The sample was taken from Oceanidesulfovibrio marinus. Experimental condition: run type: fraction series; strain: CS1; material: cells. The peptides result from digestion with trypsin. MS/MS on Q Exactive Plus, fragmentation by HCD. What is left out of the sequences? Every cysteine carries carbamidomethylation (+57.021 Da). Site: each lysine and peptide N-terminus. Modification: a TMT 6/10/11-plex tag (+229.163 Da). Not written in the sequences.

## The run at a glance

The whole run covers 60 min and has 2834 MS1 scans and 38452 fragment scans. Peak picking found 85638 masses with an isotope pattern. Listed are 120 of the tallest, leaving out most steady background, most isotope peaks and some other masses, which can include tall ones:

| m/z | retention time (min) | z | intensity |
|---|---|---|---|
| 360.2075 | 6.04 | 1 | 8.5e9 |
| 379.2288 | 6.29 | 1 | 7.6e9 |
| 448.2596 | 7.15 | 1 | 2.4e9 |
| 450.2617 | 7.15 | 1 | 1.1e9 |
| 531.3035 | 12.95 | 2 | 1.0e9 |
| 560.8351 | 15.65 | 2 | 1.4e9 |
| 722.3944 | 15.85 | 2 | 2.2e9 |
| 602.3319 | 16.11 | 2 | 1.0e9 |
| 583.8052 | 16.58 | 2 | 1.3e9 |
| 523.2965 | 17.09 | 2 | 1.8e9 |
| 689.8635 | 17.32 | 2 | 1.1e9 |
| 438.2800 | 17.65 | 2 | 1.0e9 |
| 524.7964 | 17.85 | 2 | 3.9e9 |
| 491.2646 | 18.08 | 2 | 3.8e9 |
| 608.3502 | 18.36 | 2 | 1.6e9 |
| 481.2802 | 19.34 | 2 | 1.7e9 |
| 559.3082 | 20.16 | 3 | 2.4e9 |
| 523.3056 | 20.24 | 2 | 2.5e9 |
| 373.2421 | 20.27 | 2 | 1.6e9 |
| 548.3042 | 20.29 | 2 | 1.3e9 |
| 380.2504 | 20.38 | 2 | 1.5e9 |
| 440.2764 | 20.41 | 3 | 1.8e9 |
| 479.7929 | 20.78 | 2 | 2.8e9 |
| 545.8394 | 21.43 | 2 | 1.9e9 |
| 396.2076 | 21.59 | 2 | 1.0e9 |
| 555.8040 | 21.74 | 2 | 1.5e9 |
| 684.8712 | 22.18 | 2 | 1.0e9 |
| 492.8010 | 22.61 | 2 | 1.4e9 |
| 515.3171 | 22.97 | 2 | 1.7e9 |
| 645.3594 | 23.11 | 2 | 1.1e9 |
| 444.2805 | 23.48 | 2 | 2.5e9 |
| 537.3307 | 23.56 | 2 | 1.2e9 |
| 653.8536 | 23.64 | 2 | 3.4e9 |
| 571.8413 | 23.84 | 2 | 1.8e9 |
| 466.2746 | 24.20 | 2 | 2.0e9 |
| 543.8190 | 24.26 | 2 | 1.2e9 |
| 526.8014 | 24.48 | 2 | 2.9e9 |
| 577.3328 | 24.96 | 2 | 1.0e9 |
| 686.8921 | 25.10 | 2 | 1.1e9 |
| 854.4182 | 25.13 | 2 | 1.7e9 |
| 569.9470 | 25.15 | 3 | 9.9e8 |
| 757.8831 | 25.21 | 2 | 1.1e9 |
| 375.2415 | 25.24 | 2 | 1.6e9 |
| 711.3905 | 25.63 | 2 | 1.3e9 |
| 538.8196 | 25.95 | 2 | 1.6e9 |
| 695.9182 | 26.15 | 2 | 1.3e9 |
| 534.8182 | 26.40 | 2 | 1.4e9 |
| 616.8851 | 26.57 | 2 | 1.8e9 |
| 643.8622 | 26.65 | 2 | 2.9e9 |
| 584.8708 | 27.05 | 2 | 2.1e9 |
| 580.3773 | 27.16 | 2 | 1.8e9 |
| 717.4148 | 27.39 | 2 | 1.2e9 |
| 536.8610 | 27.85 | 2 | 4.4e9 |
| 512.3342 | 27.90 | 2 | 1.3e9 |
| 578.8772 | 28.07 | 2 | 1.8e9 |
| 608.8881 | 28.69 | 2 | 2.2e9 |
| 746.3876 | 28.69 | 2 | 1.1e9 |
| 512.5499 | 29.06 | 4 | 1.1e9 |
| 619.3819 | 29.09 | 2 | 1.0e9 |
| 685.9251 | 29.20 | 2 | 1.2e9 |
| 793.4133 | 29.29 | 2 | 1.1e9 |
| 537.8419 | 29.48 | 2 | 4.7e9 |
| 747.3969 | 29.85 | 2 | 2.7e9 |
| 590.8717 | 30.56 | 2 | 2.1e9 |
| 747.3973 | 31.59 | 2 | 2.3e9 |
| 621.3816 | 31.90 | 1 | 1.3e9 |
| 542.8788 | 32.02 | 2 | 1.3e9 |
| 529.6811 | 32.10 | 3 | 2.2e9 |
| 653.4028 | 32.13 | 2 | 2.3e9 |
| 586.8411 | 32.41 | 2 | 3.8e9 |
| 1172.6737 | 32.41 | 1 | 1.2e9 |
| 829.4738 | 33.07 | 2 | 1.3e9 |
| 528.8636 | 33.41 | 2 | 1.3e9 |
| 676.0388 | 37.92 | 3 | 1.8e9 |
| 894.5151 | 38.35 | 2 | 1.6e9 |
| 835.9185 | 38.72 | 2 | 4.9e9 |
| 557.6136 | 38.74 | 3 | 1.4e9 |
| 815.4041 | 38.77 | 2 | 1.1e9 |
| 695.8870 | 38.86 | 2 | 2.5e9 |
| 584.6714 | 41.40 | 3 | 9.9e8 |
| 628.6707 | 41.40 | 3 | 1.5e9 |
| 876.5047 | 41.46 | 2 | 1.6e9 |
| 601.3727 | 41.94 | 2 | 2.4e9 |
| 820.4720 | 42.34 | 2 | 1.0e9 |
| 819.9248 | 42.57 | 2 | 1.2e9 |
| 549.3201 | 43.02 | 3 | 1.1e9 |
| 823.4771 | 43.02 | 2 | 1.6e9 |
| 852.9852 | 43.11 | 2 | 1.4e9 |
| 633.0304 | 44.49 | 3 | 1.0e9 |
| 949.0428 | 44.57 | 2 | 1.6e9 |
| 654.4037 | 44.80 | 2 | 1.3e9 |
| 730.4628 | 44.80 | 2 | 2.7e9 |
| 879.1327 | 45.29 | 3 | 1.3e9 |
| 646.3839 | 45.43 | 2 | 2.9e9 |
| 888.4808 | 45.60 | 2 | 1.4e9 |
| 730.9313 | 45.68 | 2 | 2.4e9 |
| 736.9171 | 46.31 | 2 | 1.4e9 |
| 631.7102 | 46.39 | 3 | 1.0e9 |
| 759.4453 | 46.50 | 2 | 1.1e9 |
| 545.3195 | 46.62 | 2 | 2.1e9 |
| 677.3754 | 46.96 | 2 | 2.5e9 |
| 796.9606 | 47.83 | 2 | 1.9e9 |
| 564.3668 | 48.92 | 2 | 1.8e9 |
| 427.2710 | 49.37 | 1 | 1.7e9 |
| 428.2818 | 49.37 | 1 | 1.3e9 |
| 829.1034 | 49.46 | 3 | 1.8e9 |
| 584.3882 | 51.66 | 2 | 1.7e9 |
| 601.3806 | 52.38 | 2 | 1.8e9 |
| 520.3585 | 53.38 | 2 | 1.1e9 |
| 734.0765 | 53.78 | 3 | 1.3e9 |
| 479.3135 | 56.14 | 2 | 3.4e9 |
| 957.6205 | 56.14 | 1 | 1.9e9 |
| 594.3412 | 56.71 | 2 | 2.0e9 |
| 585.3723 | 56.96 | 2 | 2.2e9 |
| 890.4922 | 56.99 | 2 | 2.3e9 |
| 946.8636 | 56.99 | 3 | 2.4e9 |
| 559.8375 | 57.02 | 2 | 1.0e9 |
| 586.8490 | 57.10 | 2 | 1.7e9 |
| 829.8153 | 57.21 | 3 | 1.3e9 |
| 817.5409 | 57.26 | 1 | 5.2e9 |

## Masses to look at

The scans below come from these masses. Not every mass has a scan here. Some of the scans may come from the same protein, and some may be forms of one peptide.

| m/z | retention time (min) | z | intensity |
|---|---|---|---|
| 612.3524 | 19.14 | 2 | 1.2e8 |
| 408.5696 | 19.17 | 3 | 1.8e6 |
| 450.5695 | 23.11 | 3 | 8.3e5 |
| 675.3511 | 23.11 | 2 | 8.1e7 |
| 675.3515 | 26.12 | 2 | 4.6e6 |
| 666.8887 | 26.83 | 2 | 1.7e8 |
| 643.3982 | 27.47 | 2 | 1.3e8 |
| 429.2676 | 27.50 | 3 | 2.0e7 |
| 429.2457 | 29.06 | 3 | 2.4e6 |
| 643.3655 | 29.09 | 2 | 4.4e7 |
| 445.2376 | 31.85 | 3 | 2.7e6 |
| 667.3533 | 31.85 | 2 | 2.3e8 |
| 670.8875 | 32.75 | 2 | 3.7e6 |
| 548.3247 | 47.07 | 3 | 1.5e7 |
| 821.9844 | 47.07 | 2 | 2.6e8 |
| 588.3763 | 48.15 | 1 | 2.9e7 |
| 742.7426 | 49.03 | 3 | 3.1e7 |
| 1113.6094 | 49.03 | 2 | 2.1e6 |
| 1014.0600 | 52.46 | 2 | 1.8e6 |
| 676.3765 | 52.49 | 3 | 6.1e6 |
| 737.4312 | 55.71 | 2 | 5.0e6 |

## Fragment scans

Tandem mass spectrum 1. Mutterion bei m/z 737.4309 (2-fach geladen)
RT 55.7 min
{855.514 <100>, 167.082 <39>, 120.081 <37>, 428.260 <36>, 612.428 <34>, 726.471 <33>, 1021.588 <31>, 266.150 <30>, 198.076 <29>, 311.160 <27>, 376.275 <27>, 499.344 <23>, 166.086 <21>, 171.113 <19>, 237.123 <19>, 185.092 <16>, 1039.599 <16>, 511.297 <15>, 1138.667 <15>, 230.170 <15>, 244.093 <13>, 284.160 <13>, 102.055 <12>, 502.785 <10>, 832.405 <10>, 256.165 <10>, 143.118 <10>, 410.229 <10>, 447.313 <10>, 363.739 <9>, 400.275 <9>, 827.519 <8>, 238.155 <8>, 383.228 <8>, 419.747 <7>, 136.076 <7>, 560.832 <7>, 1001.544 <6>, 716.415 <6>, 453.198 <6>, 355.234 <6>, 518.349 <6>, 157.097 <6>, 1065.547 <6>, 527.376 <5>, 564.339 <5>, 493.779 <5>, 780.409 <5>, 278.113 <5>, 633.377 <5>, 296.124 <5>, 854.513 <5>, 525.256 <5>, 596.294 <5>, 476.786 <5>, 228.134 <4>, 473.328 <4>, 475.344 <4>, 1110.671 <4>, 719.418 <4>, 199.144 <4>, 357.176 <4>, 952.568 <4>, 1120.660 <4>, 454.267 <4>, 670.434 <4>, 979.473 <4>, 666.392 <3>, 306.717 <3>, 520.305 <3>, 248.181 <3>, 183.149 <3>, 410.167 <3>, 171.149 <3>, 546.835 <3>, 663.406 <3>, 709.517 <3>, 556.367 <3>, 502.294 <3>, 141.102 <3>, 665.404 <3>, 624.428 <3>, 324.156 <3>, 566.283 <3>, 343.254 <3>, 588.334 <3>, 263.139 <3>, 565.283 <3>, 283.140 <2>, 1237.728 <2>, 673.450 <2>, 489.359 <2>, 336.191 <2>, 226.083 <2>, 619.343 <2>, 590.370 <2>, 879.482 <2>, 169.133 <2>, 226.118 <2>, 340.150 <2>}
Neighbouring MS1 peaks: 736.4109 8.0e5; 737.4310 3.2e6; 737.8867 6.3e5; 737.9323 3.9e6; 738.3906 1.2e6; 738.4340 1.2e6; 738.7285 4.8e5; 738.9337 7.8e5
Ions assigned: 102.055 immonium E, 120.081 immonium F, 166.086 y1, 230.170 tag ion, 237.123 y2, 266.150 PSV-H2O internal, 284.160 PSV internal, 336.191 y3, 357.176 LNE internal, 383.228 PSVV internal, 400.275 b2, 454.267 PSVVA internal, 499.344 b3, 612.428 b4, 619.343 y6, 726.471 b5, 827.519 a6, 855.514 b6, 952.568 b7, 1021.588 b8-H2O, 1039.599 b8, 1110.671 a9, 1120.660 b9-H2O, 1138.667 b9, 1237.728 b10
Leading candidate: GIVLNEPSVVAF
Reliability: 0.99
Runners-up: n/a
Source protein: Cell shape-determining protein MreB (mreB, A0A6P1ZIH9)

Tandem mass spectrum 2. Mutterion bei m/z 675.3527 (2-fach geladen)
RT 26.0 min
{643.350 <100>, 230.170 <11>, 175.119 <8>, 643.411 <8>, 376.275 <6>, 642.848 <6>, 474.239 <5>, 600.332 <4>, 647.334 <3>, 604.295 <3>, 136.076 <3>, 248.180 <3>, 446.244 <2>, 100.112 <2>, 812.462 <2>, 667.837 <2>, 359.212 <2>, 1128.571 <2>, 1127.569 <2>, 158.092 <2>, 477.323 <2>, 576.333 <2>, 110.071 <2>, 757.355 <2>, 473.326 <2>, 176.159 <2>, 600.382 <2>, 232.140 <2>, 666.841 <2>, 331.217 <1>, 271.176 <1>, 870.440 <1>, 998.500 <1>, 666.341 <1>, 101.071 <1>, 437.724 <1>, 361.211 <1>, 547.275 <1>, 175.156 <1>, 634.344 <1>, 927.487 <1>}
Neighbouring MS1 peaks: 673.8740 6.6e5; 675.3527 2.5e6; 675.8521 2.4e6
Ions assigned: 101.071 immonium Q, 158.092 y1-NH3, 175.119 y1, 230.170 tag ion, 271.176 y2-NH3, 331.217 a1, 359.212 b1, 446.244 a2, 474.239 b2, 600.382 y5, 643.350 prec-CH4SO++, 666.341 prec-H2O++, 666.841 prec-NH3++, 757.355 b5-CH4SO, 812.462 y7-CH4SO, 870.440 b6-CH4SO, 927.487 y8-CH4SO, 998.500 b7-CH4SO
Leading candidate: EDM[Oxidation]EALQLR
Reliability: 0.90
Runners-up: n/a
Source protein: Phenylacetate-coenzyme A ligase (E8L03_02535, A0ABX6NE47)

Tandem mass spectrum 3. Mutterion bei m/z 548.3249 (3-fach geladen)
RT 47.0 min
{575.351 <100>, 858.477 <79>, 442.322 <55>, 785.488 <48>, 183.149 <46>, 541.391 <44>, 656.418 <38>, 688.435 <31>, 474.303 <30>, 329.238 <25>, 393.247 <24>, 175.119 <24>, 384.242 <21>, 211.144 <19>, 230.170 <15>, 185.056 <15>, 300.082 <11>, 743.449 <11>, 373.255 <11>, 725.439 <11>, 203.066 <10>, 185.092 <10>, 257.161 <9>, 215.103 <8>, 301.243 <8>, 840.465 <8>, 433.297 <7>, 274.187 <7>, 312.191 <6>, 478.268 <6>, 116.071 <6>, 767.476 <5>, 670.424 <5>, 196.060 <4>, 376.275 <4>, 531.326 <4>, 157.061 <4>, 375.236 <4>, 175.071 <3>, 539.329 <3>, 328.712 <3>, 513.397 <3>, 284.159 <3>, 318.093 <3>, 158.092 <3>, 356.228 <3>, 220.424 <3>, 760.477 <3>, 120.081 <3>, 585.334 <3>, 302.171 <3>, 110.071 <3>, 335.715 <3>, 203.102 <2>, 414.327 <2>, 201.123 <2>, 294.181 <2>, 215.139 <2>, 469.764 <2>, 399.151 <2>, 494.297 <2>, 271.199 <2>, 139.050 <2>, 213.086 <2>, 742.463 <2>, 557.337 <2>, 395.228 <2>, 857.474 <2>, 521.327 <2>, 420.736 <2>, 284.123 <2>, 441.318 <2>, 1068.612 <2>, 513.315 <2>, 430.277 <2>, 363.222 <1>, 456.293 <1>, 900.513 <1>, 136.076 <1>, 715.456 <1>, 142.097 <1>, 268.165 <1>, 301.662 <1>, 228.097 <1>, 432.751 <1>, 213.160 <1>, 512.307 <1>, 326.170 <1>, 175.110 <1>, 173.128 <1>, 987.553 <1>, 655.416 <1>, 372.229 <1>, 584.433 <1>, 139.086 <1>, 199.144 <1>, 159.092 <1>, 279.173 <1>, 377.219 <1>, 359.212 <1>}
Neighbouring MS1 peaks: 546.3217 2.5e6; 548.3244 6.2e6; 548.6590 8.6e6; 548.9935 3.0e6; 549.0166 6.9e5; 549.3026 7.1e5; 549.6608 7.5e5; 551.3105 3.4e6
Ions assigned: 158.092 y1-NH3, 173.128 TV-CO internal, 175.071 DS-CO internal, 175.119 y1, 183.149 PL-CO internal, 185.056 DS-H2O internal, 185.092 DP-CO internal, 199.144 VV internal, 201.123 TV internal, 203.066 DS internal, 203.102 TT internal, 211.144 PL internal, 213.086 DP internal, 213.160 LV internal, 215.103 VD internal, 215.139 LT internal, 230.170 tag ion, 257.161 y2-NH3, 274.187 y2, 279.173 y5-H2O++, 284.159 TTV-H2O internal, 294.181 PLT-H2O internal, 300.082 DSD-H2O internal, 301.243 a1, 302.171 TTV internal, 312.191 PLT internal, 318.093 DSD internal, 326.170 DPL internal, 329.238 b1, 335.715 y6-H2O++, 356.228 y3-NH3, 373.255 y3, 384.242 y7-H2O++, 393.247 y7++, 414.327 a2, 442.322 b2, 456.293 y4-H2O, 474.303 y4, 512.307 PLTTV internal, 513.397 a3, 541.391 b3, 557.337 y5-H2O, 575.351 y5, 656.418 b4, 670.424 y6-H2O, 688.435 y6, 715.456 a5, 725.439 b5-H2O, 743.449 b5, 767.476 y7-H2O, 785.488 y7, 840.465 b6-H2O, 858.477 b6, 900.513 y8, 987.553 y9, 1068.612 b8
Leading candidate: VLVDSDPLTTVVR
Reliability: 0.99
Runners-up: n/a
Source protein: Cell shape-determining protein MreB (mreB, A0A6P1ZIH9)

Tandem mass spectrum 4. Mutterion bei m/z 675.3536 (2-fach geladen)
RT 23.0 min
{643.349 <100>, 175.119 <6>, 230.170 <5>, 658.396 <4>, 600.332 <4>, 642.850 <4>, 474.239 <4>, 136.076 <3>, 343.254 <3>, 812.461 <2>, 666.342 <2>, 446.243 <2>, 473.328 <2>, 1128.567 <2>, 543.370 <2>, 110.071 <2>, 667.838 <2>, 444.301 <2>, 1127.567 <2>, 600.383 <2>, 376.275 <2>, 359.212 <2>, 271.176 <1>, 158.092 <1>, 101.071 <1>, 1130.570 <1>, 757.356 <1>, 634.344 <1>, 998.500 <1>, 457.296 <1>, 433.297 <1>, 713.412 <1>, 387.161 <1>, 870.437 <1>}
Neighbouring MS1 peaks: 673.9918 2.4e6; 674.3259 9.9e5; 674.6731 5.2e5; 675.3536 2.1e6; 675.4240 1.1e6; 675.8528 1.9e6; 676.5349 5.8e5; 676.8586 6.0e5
Same precursor as scan 2, but 3 min earlier. Shared peaks include that scan's b1, b2, y1 and y5.
Ions assigned: 101.071 immonium Q, 158.092 y1-NH3, 175.119 y1, 230.170 tag ion, 271.176 y2-NH3, 359.212 b1, 446.243 a2, 474.239 b2, 600.383 y5, 643.349 prec-CH4SO++, 666.342 prec-H2O++, 757.356 b5-CH4SO, 812.461 y7-CH4SO, 870.437 b6-CH4SO, 998.500 b7-CH4SO
Leading candidate: EDM[Oxidation]EALQLR
Reliability: 0.90
Runners-up: n/a
Source protein: Phenylacetate-coenzyme A ligase (E8L03_02535, A0ABX6NE47)

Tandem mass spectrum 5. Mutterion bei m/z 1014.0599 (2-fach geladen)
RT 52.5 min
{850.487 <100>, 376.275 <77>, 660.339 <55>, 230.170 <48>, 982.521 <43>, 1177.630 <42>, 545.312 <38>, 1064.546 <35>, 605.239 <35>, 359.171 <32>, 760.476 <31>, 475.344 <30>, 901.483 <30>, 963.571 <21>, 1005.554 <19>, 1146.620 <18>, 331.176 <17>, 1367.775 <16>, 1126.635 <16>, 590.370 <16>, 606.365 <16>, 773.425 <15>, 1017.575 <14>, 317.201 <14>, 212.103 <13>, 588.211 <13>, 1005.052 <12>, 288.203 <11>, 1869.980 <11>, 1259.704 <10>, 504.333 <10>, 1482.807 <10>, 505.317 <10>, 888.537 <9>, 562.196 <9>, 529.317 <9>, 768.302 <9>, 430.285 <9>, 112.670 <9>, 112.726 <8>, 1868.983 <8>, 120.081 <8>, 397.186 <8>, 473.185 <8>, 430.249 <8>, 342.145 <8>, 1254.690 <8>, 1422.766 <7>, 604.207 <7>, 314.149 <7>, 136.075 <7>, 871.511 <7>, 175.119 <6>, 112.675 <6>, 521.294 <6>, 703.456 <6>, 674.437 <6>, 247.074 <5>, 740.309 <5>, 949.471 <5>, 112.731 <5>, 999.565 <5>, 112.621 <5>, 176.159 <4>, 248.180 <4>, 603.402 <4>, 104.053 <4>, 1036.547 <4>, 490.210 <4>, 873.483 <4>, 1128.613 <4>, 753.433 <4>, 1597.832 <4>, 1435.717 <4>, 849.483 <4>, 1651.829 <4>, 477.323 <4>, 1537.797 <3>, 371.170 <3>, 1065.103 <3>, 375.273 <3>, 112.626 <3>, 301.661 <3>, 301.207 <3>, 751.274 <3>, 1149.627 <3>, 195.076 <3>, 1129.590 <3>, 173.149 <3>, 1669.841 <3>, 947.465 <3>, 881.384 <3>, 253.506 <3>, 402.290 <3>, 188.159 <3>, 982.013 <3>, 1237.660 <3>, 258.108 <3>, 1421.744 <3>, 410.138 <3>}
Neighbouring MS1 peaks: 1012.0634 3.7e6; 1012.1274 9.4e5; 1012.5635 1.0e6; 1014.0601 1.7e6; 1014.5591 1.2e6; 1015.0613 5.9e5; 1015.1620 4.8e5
Ions assigned: 120.081 immonium F, 136.075 immonium Y, 230.170 tag ion, 317.201 b1, 376.275 y1, 402.290 a2, 430.285 b2, 505.317 y2, 545.312 b3, 606.365 y3, 660.339 b4, 753.433 y4, 773.425 b5, 850.487 y5, 873.483 a6, 901.483 b6, 963.571 y6, 1005.052 prec-H2O++, 1005.554 prec-H2O++ isotope, 1036.547 a7, 1064.546 b7, 1126.635 y7, 1149.627 a8, 1177.630 b8, 1237.660 y8-NH3, 1254.690 y8, 1367.775 y9, 1421.744 b10, 1482.807 y10, 1597.832 y11, 1651.829 b12
Leading candidate: SLN[Deamidated]DLQYLPFTEK
Reliability: 0.99
Runners-up: n/a
Source protein: Phenylacetate-coenzyme A ligase (E8L03_02535, A0ABX6NE47)

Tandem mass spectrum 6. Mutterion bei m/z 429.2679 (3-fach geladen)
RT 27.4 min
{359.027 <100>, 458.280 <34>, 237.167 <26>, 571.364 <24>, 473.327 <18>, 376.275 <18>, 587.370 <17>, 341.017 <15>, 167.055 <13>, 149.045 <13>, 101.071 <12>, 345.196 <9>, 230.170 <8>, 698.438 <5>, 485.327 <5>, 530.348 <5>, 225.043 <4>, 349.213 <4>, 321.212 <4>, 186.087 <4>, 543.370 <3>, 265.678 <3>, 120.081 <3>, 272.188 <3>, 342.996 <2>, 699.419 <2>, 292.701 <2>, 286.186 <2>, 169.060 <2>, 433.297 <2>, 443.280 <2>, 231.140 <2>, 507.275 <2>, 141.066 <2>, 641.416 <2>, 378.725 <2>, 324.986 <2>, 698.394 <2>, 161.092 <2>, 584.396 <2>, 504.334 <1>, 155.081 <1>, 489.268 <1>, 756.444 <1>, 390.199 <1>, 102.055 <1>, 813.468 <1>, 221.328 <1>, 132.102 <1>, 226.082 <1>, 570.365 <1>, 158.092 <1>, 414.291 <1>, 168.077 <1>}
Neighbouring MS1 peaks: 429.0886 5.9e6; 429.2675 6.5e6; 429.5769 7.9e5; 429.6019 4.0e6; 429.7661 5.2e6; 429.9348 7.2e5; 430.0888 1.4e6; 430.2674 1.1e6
Ions assigned: 101.071 immonium Q, 155.081 GP internal, 158.092 QG-CO internal, 186.087 QG internal, 230.170 tag ion, 237.167 y2++, 265.678 y3++, 345.196 b1, 376.275 y1, 458.280 b2, 473.327 y2, 530.348 y3, 543.370 a3, 571.364 b3, 587.370 y4, 699.419 b4, 756.444 b5, 813.468 b6
Leading candidate: DLIQGGPK
Reliability: 0.99
Runners-up: n/a
Source protein: Cell shape-determining protein MreB (mreB, A0A6P1ZIH9)

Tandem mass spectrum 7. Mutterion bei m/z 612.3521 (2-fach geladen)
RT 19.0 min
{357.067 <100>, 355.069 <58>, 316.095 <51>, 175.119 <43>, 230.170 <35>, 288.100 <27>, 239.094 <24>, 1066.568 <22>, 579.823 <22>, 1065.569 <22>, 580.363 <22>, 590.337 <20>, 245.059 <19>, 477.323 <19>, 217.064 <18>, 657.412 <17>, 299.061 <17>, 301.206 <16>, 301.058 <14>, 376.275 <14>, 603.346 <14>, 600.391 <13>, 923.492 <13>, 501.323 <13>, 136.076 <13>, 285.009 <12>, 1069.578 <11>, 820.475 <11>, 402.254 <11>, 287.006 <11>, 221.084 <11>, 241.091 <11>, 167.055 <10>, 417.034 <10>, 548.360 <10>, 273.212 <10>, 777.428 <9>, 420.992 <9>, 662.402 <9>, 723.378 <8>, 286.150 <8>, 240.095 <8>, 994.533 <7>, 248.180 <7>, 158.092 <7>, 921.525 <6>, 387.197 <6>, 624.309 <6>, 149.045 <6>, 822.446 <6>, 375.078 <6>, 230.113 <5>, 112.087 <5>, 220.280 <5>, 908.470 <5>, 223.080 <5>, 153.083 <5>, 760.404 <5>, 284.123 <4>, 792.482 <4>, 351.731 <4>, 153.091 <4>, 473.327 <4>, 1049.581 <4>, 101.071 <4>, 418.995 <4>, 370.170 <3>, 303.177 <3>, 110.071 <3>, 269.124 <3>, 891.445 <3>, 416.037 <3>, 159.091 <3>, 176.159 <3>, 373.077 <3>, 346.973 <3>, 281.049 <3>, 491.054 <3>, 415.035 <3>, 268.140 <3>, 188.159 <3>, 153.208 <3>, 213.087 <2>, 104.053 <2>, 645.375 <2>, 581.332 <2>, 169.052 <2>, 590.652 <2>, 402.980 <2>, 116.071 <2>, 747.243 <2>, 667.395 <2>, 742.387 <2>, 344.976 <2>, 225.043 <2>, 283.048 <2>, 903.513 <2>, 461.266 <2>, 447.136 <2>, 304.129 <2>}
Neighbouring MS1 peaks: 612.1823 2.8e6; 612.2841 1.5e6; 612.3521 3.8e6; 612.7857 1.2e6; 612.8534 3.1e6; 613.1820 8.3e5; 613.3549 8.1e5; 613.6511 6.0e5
Ions assigned: 101.071 immonium Q, 112.087 immonium R-NH3, 136.076 immonium Y, 158.092 y1-NH3, 175.119 y1, 230.170 tag ion, 273.212 a1, 286.150 y2-NH3, 301.206 b1, 303.177 y2, 387.197 y3-NH3, 402.254 b2, 473.327 a3, 501.323 b3, 600.391 b4, 603.346 prec-H2O++, 624.309 y5, 657.412 b5, 723.378 y6, 792.482 a6, 820.475 b6, 822.446 y7, 903.513 b7-H2O, 921.525 b7, 923.492 y8, 1049.581 b8
Leading candidate: ATVVGYTQR
Reliability: 0.99
Runners-up: n/a
Source protein: Phenylacetate-coenzyme A ligase (E8L03_02535, A0ABX6NE47)

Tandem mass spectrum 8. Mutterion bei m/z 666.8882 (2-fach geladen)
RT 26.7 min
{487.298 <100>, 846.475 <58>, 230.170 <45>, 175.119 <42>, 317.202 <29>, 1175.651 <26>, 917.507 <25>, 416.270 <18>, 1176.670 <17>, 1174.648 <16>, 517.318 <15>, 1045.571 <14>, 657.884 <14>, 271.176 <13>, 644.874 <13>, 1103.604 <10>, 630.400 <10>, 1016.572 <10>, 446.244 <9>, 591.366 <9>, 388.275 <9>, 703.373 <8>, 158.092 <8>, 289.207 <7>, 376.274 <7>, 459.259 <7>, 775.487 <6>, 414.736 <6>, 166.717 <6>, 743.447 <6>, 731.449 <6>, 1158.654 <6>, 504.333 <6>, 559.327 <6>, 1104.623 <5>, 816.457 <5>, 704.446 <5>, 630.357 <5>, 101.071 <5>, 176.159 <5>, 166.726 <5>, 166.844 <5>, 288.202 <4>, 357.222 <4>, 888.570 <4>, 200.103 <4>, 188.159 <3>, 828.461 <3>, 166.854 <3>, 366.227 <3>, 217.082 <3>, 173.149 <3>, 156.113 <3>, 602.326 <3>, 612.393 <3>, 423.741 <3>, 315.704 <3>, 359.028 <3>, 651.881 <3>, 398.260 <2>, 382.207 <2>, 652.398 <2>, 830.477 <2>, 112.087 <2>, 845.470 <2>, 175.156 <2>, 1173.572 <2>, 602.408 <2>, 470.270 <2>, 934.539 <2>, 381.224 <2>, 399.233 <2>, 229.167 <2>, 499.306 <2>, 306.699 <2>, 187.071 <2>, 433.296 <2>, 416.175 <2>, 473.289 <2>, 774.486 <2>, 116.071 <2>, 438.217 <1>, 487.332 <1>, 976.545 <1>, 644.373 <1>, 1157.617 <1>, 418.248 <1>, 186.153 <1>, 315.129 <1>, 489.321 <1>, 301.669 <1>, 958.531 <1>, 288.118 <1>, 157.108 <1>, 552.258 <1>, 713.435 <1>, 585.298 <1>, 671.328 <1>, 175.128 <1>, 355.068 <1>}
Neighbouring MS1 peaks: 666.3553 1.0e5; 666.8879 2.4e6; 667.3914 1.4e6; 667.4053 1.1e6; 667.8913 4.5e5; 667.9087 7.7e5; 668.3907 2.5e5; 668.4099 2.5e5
Ions assigned: 101.071 immonium Q, 112.087 immonium R-NH3, 157.108 y1-H2O, 158.092 y1-NH3, 175.119 y1, 187.071 DA internal, 200.103 AQ internal, 217.082 TD internal, 230.170 tag ion, 271.176 y2-NH3, 288.118 TDA internal, 288.202 y2, 289.207 a1, 301.669 y5++, 315.129 DAQ internal, 317.202 b1, 388.275 a2, 398.260 b2-H2O, 399.233 y3-NH3, 416.175 TDAQ internal, 416.270 b2, 459.259 y8++, 470.270 y4-NH3, 487.298 y4, 489.321 a3, 499.306 b3-H2O, 517.318 b3, 585.298 y5-NH3, 602.326 y5, 602.408 a4, 612.393 b4-H2O, 630.400 b4, 657.884 prec-H2O++, 703.373 y6, 713.435 b5-H2O, 731.449 b5, 816.457 y7, 828.461 b6-H2O, 846.475 b6, 917.507 b7, 1016.572 y9, 1045.571 b8, 1158.654 b9
Leading candidate: SVTITDAQIR
Reliability: 0.99
Runners-up: n/a
Source protein: Cell shape-determining protein MreB (mreB, A0A6P1ZIH9)
Likely co-fragmented peptide: SELALSQK [z=2] - 376.274 y1, 446.244 b2, 504.333 y2, 559.327 b3, 591.366 y3, 704.446 y4, 743.447 b5, 775.487 y5, 830.477 b6, 888.570 y6

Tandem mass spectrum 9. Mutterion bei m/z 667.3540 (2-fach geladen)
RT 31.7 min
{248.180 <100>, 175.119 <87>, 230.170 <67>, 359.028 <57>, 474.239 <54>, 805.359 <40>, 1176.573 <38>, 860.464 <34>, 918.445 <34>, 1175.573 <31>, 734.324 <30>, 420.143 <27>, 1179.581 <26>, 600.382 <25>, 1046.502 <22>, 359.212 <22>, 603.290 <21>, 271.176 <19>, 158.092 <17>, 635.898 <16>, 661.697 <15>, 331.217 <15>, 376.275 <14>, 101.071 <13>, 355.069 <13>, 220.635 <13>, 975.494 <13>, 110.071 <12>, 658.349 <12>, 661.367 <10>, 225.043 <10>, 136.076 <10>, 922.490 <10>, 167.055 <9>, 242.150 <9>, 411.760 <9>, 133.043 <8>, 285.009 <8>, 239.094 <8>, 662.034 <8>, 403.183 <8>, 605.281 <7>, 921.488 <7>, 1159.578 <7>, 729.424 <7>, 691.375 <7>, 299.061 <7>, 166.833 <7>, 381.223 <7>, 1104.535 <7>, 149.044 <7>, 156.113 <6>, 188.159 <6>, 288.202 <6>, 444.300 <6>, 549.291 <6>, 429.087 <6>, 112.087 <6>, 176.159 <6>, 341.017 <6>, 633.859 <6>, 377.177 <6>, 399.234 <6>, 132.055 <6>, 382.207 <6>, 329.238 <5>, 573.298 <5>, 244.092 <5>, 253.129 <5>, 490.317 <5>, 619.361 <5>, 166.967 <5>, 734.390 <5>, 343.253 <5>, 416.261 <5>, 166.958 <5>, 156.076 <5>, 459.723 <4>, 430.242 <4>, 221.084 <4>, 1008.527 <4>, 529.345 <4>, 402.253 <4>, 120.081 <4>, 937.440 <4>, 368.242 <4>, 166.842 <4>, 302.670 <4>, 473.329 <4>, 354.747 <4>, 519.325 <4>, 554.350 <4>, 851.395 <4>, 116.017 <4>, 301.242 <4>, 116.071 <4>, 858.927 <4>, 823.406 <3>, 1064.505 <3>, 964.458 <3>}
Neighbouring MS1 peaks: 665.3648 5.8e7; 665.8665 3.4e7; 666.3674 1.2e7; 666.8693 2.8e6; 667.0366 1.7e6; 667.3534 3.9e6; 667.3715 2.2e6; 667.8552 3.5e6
Relative to scan 2, this peptide measures about 16.00 Da lighter. Recurring here: that scan's b1, b2, y1 and y5.
Ions assigned: 101.071 immonium Q, 112.087 immonium R-NH3, 158.092 y1-NH3, 175.119 y1, 230.170 tag ion, 271.176 y2-NH3, 288.202 y2, 331.217 a1, 359.212 b1, 399.234 y3-NH3, 416.261 y3, 474.239 b2, 529.345 y4, 600.382 y5, 605.281 b3, 658.349 prec-H2O++, 729.424 y6, 734.324 b4, 805.359 b5, 860.464 y7, 918.445 b6, 975.494 y8, 1046.502 b7, 1159.578 b8
Leading candidate: EDMEALQLR
Reliability: 0.99
Runners-up: n/a
Source protein: Phenylacetate-coenzyme A ligase (E8L03_02535, A0ABX6NE47)

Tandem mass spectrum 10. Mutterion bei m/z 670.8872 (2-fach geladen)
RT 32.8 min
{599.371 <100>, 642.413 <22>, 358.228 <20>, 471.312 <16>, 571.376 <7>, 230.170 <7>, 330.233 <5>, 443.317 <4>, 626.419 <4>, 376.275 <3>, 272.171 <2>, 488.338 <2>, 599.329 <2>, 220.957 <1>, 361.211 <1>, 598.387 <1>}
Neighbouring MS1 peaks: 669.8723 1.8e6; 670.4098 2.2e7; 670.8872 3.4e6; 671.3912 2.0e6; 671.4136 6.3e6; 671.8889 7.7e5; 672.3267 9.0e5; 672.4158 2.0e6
Ions assigned: 230.170 tag ion, 361.211 b1, 376.275 y1
Leading candidate: MIYNVDK
Reliability: 0.90
Runners-up: n/a
Source protein: Phenylacetate-coenzyme A ligase (E8L03_02535, A0ABX6NE47)

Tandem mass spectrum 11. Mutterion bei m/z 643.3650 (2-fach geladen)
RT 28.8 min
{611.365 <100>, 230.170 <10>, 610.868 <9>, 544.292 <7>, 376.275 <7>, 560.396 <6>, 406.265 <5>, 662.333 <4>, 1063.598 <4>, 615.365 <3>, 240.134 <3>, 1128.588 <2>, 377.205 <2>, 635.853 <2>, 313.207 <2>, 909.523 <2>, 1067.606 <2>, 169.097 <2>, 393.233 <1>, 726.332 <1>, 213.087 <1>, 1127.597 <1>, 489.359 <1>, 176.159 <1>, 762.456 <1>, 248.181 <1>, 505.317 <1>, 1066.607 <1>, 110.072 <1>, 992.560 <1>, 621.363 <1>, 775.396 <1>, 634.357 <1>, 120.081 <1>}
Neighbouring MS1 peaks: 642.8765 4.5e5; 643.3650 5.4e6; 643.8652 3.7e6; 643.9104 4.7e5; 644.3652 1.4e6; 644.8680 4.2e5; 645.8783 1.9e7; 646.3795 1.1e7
Ions assigned: 120.081 immonium F, 230.170 tag ion, 376.275 y1, 377.205 b1, 489.359 y2, 560.396 y3, 611.365 prec-CH4SO++, 634.357 prec-H2O++, 662.333 b4-CH4SO, 726.332 b4, 762.456 y5, 909.523 y6
Leading candidate: M[Oxidation]FSDAIK
Reliability: 0.90
Runners-up: n/a
Source protein: Phenylacetate-coenzyme A ligase (E8L03_02535, A0ABX6NE47)

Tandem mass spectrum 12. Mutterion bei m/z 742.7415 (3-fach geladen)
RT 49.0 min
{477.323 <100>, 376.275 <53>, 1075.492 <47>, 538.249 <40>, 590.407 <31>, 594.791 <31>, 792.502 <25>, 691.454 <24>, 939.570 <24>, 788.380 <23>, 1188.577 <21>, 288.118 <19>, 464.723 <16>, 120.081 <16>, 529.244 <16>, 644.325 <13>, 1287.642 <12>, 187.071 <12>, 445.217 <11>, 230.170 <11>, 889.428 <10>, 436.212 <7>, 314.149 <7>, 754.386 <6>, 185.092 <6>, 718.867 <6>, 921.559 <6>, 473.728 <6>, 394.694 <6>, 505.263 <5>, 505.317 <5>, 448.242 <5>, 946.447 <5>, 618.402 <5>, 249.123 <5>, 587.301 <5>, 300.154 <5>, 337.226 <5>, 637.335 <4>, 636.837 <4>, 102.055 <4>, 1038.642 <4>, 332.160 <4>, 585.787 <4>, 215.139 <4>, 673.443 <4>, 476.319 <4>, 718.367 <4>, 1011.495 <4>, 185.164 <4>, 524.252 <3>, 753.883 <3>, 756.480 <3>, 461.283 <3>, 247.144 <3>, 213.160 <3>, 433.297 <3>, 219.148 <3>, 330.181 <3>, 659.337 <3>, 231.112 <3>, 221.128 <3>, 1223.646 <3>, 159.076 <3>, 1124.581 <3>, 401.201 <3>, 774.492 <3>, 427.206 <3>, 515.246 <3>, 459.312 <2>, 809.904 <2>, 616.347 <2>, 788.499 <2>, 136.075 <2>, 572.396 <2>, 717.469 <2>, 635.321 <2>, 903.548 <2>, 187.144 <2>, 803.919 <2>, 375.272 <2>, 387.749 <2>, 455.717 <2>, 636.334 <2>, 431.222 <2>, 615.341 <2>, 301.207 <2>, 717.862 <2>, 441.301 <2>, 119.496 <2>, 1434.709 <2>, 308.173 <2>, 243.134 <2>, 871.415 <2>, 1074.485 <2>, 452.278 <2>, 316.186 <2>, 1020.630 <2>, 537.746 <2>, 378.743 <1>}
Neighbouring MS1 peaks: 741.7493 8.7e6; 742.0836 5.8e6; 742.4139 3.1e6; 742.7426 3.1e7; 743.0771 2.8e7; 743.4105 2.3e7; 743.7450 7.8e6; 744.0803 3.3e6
Ions assigned: 102.055 immonium E, 120.081 immonium F, 159.076 TG internal, 185.164 LV-CO internal, 187.071 GE internal, 187.144 TL-CO internal, 213.160 LV internal, 215.139 TL internal, 219.148 VF-CO internal, 221.128 FT-CO internal, 230.170 tag ion, 231.112 FT-H2O internal, 243.134 EL internal, 247.144 VF internal, 249.123 FT internal, 288.118 GET internal, 300.154 GEL internal, 301.207 b1, 316.186 TTL internal, 337.226 y4-H2O++, 376.275 y1, 387.749 y5-H2O++, 401.201 TGEL internal, 448.242 b2, 459.312 y2-H2O, 461.283 y6-H2O++, 477.323 y2, 505.263 b3, 572.396 y3-H2O, 590.407 y3, 659.337 b5, 673.443 y4-H2O, 691.454 y4, 774.492 y5-H2O, 788.380 b6, 792.502 y5, 871.415 b7-H2O, 889.428 b7, 921.559 y6-H2O, 939.570 y6, 946.447 b8, 1011.495 b9-CH4SO, 1020.630 y7-H2O, 1038.642 y7, 1075.492 b9, 1124.581 b10-CH4SO, 1188.577 b10, 1223.646 b11-CH4SO, 1287.642 b11, 1434.709 b12
Leading candidate: AM[Oxidation]GPGETGELVFTTLTK
Reliability: 0.99
Runners-up: n/a
Source protein: Phenylacetate-coenzyme A ligase (E8L03_02535, A0ABX6NE47)

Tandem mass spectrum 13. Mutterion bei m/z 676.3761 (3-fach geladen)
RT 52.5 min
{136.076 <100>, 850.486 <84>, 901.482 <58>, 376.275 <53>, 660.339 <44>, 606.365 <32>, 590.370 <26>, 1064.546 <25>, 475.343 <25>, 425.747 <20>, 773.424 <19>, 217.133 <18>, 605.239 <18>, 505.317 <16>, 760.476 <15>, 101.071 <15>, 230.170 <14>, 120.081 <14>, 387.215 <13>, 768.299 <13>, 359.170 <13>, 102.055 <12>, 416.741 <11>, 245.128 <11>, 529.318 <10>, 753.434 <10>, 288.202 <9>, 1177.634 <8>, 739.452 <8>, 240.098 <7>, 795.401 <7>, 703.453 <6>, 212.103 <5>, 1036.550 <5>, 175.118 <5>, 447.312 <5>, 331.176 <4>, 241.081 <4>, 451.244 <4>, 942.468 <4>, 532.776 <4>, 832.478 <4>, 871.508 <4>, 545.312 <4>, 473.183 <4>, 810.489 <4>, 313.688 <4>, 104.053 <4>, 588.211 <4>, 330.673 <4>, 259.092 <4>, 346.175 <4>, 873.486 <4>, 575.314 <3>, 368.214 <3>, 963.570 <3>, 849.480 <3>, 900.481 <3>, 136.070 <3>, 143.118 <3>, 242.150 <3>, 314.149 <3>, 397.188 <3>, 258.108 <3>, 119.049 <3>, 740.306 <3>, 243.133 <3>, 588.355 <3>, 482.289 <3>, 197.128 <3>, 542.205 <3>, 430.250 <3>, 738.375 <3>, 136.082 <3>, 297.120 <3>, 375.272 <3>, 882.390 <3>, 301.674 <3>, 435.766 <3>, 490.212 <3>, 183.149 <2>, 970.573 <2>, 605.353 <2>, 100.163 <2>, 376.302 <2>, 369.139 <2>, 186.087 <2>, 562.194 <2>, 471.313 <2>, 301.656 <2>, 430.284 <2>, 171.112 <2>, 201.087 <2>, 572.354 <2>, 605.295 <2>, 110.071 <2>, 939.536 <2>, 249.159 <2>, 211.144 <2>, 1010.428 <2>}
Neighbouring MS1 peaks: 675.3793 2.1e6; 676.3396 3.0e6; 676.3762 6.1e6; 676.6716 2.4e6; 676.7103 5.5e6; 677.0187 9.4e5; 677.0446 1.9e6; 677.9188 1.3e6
Same neutral mass as scan 5, in a different charge state and at about the same time. Recurring here: scan 5's b7, b8, y1, y2, y3, y4, y5 and y6.
Ions assigned: 101.071 immonium Q, 102.055 immonium E, 120.081 immonium F, 136.076 immonium Y, 183.149 LP-CO internal, 211.144 LP internal, 217.133 PF-CO internal, 230.170 tag ion, 242.150 LQ internal, 245.128 PF internal, 346.175 PFT internal, 368.214 y4-H2O++, 376.275 y1, 416.741 y5-H2O++, 425.747 y5++, 430.284 b2, 482.289 y6++, 505.317 y2, 545.312 b3, 588.355 y3-H2O, 606.365 y3, 660.339 b4, 753.434 y4, 773.424 b5, 832.478 y5-H2O, 850.486 y5, 873.486 a6, 901.482 b6, 963.570 y6, 1036.550 a7, 1064.546 b7, 1177.634 b8
Leading candidate: SLN[Deamidated]DLQYLPFTEK
Reliability: 0.99
Runners-up: n/a
Source protein: Phenylacetate-coenzyme A ligase (E8L03_02535, A0ABX6NE47)

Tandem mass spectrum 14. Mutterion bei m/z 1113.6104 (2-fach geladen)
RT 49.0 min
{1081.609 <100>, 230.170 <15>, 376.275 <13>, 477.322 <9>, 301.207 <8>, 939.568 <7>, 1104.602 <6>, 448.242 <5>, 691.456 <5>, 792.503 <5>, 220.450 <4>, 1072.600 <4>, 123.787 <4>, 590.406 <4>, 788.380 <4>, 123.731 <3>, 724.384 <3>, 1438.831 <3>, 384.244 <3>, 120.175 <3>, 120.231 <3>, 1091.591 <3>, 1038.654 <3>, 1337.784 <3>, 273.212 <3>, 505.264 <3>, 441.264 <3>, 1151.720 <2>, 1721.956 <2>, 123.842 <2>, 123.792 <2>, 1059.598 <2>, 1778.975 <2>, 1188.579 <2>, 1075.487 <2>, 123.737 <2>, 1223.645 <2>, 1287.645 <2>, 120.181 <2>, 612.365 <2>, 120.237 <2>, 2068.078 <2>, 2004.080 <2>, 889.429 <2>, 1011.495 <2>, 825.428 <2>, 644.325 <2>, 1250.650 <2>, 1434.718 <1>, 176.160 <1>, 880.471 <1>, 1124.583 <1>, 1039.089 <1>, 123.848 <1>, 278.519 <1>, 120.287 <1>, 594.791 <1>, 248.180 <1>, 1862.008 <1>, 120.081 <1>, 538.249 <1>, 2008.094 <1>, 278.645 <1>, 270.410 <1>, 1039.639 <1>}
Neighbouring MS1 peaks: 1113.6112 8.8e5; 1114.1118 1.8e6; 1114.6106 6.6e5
Same neutral mass as scan 12, at another charge and at about the same time. Recurring here: scan 12's b11, b12, y1, y2, y3, y4, y5 and y6.
Ions assigned: 120.081 immonium F, 230.170 tag ion, 273.212 a1, 301.207 b1, 376.275 y1, 384.244 b2-CH4SO, 441.264 b3-CH4SO, 448.242 b2, 477.322 y2, 505.264 b3, 590.406 y3, 691.456 y4, 724.384 b6-CH4SO, 788.380 b6, 792.503 y5, 825.428 b7-CH4SO, 889.429 b7, 939.568 y6, 1011.495 b9-CH4SO, 1075.487 b9, 1081.609 prec-CH4SO++, 1104.602 prec-H2O++, 1124.583 b10-CH4SO, 1151.720 y8, 1188.579 b10, 1223.645 b11-CH4SO, 1287.645 b11, 1337.784 y10, 1434.718 b12, 1438.831 y11, 1721.956 y14, 1778.975 y15, 1862.008 y16-CH4SO
Leading candidate: AM[Oxidation]GPGETGELVFTTLTK
Reliability: 0.99
Runners-up: n/a
Source protein: Phenylacetate-coenzyme A ligase (E8L03_02535, A0ABX6NE47)

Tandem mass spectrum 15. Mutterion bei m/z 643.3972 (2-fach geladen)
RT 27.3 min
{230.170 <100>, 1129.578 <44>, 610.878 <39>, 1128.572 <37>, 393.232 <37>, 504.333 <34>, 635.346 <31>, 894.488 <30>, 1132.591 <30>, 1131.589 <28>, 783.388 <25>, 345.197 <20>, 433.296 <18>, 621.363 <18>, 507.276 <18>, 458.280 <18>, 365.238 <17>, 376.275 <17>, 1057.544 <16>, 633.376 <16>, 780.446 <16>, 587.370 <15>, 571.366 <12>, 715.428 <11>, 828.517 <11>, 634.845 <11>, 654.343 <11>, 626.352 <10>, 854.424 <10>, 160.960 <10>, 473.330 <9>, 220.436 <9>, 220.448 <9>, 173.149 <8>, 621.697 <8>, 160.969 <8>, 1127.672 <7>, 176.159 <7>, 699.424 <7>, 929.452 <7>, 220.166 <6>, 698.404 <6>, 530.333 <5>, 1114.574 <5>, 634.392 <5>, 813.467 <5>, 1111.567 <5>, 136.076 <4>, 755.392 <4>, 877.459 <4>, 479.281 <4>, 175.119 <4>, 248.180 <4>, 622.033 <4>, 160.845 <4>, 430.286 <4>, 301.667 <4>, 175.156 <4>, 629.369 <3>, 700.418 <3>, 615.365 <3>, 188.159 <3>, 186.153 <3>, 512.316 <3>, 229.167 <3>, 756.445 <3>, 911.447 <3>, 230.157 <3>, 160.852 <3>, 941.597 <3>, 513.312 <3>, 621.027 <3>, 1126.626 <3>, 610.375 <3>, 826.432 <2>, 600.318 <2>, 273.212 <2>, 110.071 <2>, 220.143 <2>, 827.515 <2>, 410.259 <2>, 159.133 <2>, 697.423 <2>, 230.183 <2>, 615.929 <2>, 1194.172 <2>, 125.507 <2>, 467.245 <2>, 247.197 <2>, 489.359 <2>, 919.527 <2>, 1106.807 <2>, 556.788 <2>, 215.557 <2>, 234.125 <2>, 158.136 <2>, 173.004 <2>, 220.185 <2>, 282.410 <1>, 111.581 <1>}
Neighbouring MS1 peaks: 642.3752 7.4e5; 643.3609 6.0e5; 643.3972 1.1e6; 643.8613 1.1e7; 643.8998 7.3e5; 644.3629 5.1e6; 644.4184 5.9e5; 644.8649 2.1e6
The same neutral mass as scan 6, at another charge and at about the same time. Shared peaks include scan 6's b2, b3, b4, b5, b6, y1, y2 and y4.
Ions assigned: 230.170 tag ion, 345.197 b1, 376.275 y1, 430.286 a2, 458.280 b2, 473.330 y2, 571.366 b3, 587.370 y4, 634.392 prec-H2O++, 698.404 y5-NH3, 699.424 b4, 715.428 y5, 756.445 b5, 813.467 b6, 828.517 y6, 941.597 y7
Leading candidate: DLIQGGPK
Reliability: 0.99
Runners-up: n/a
Source protein: Cell shape-determining protein MreB (mreB, A0A6P1ZIH9)

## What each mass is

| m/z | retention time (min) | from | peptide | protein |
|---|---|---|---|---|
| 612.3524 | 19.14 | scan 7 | ATVVGYTQR | Phenylacetate-coenzyme A ligase (A0ABX6NE47) |
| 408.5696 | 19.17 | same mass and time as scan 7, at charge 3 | ATVVGYTQR | Phenylacetate-coenzyme A ligase (A0ABX6NE47) |
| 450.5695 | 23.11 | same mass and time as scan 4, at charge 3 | EDM[Oxidation]EALQLR | Phenylacetate-coenzyme A ligase (A0ABX6NE47) |
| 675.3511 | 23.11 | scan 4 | EDM[Oxidation]EALQLR | Phenylacetate-coenzyme A ligase (A0ABX6NE47) |
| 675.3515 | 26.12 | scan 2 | EDM[Oxidation]EALQLR | Phenylacetate-coenzyme A ligase (A0ABX6NE47) |
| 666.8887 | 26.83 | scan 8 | SVTITDAQIR | mreB |
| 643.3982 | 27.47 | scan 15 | DLIQGGPK | mreB |
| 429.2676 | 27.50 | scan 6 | DLIQGGPK | mreB |
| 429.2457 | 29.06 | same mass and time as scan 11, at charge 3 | M[Oxidation]FSDAIK | Phenylacetate-coenzyme A ligase (A0ABX6NE47) |
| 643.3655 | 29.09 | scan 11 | M[Oxidation]FSDAIK | Phenylacetate-coenzyme A ligase (A0ABX6NE47) |
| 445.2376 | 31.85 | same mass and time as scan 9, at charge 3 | EDMEALQLR | Phenylacetate-coenzyme A ligase (A0ABX6NE47) |
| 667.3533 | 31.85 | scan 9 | EDMEALQLR | Phenylacetate-coenzyme A ligase (A0ABX6NE47) |
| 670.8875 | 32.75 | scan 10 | MIYNVDK | Phenylacetate-coenzyme A ligase (A0ABX6NE47) |
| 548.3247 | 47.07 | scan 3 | VLVDSDPLTTVVR | mreB |
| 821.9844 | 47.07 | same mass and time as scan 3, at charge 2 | VLVDSDPLTTVVR | mreB |
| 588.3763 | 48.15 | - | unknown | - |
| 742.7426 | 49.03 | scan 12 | AM[Oxidation]GPGETGELVFTTLTK | Phenylacetate-coenzyme A ligase (A0ABX6NE47) |
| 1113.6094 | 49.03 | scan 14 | AM[Oxidation]GPGETGELVFTTLTK | Phenylacetate-coenzyme A ligase (A0ABX6NE47) |
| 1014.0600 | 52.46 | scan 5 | SLN[Deamidated]DLQYLPFTEK | Phenylacetate-coenzyme A ligase (A0ABX6NE47) |
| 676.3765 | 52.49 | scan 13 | SLN[Deamidated]DLQYLPFTEK | Phenylacetate-coenzyme A ligase (A0ABX6NE47) |
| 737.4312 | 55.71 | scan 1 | GIVLNEPSVVAF | mreB |

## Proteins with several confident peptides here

- Scans 1, 3, 6, 8 and 15: 4 peptides of Cell shape-determining protein MreB (mreB, A0A6P1ZIH9). These scans cover residues 31-42, 236-253 and 311-323 of its 341 residues.
- Scans 2, 4, 5, 7, 9, 10, 11, 12, 13 and 14: 6 peptides of Phenylacetate-coenzyme A ligase (E8L03_02535, A0ABX6NE47). These scans cover residues 1-7, 13-21, 53-65, 97-105, 274-290 and 380-386 of its 433 residues.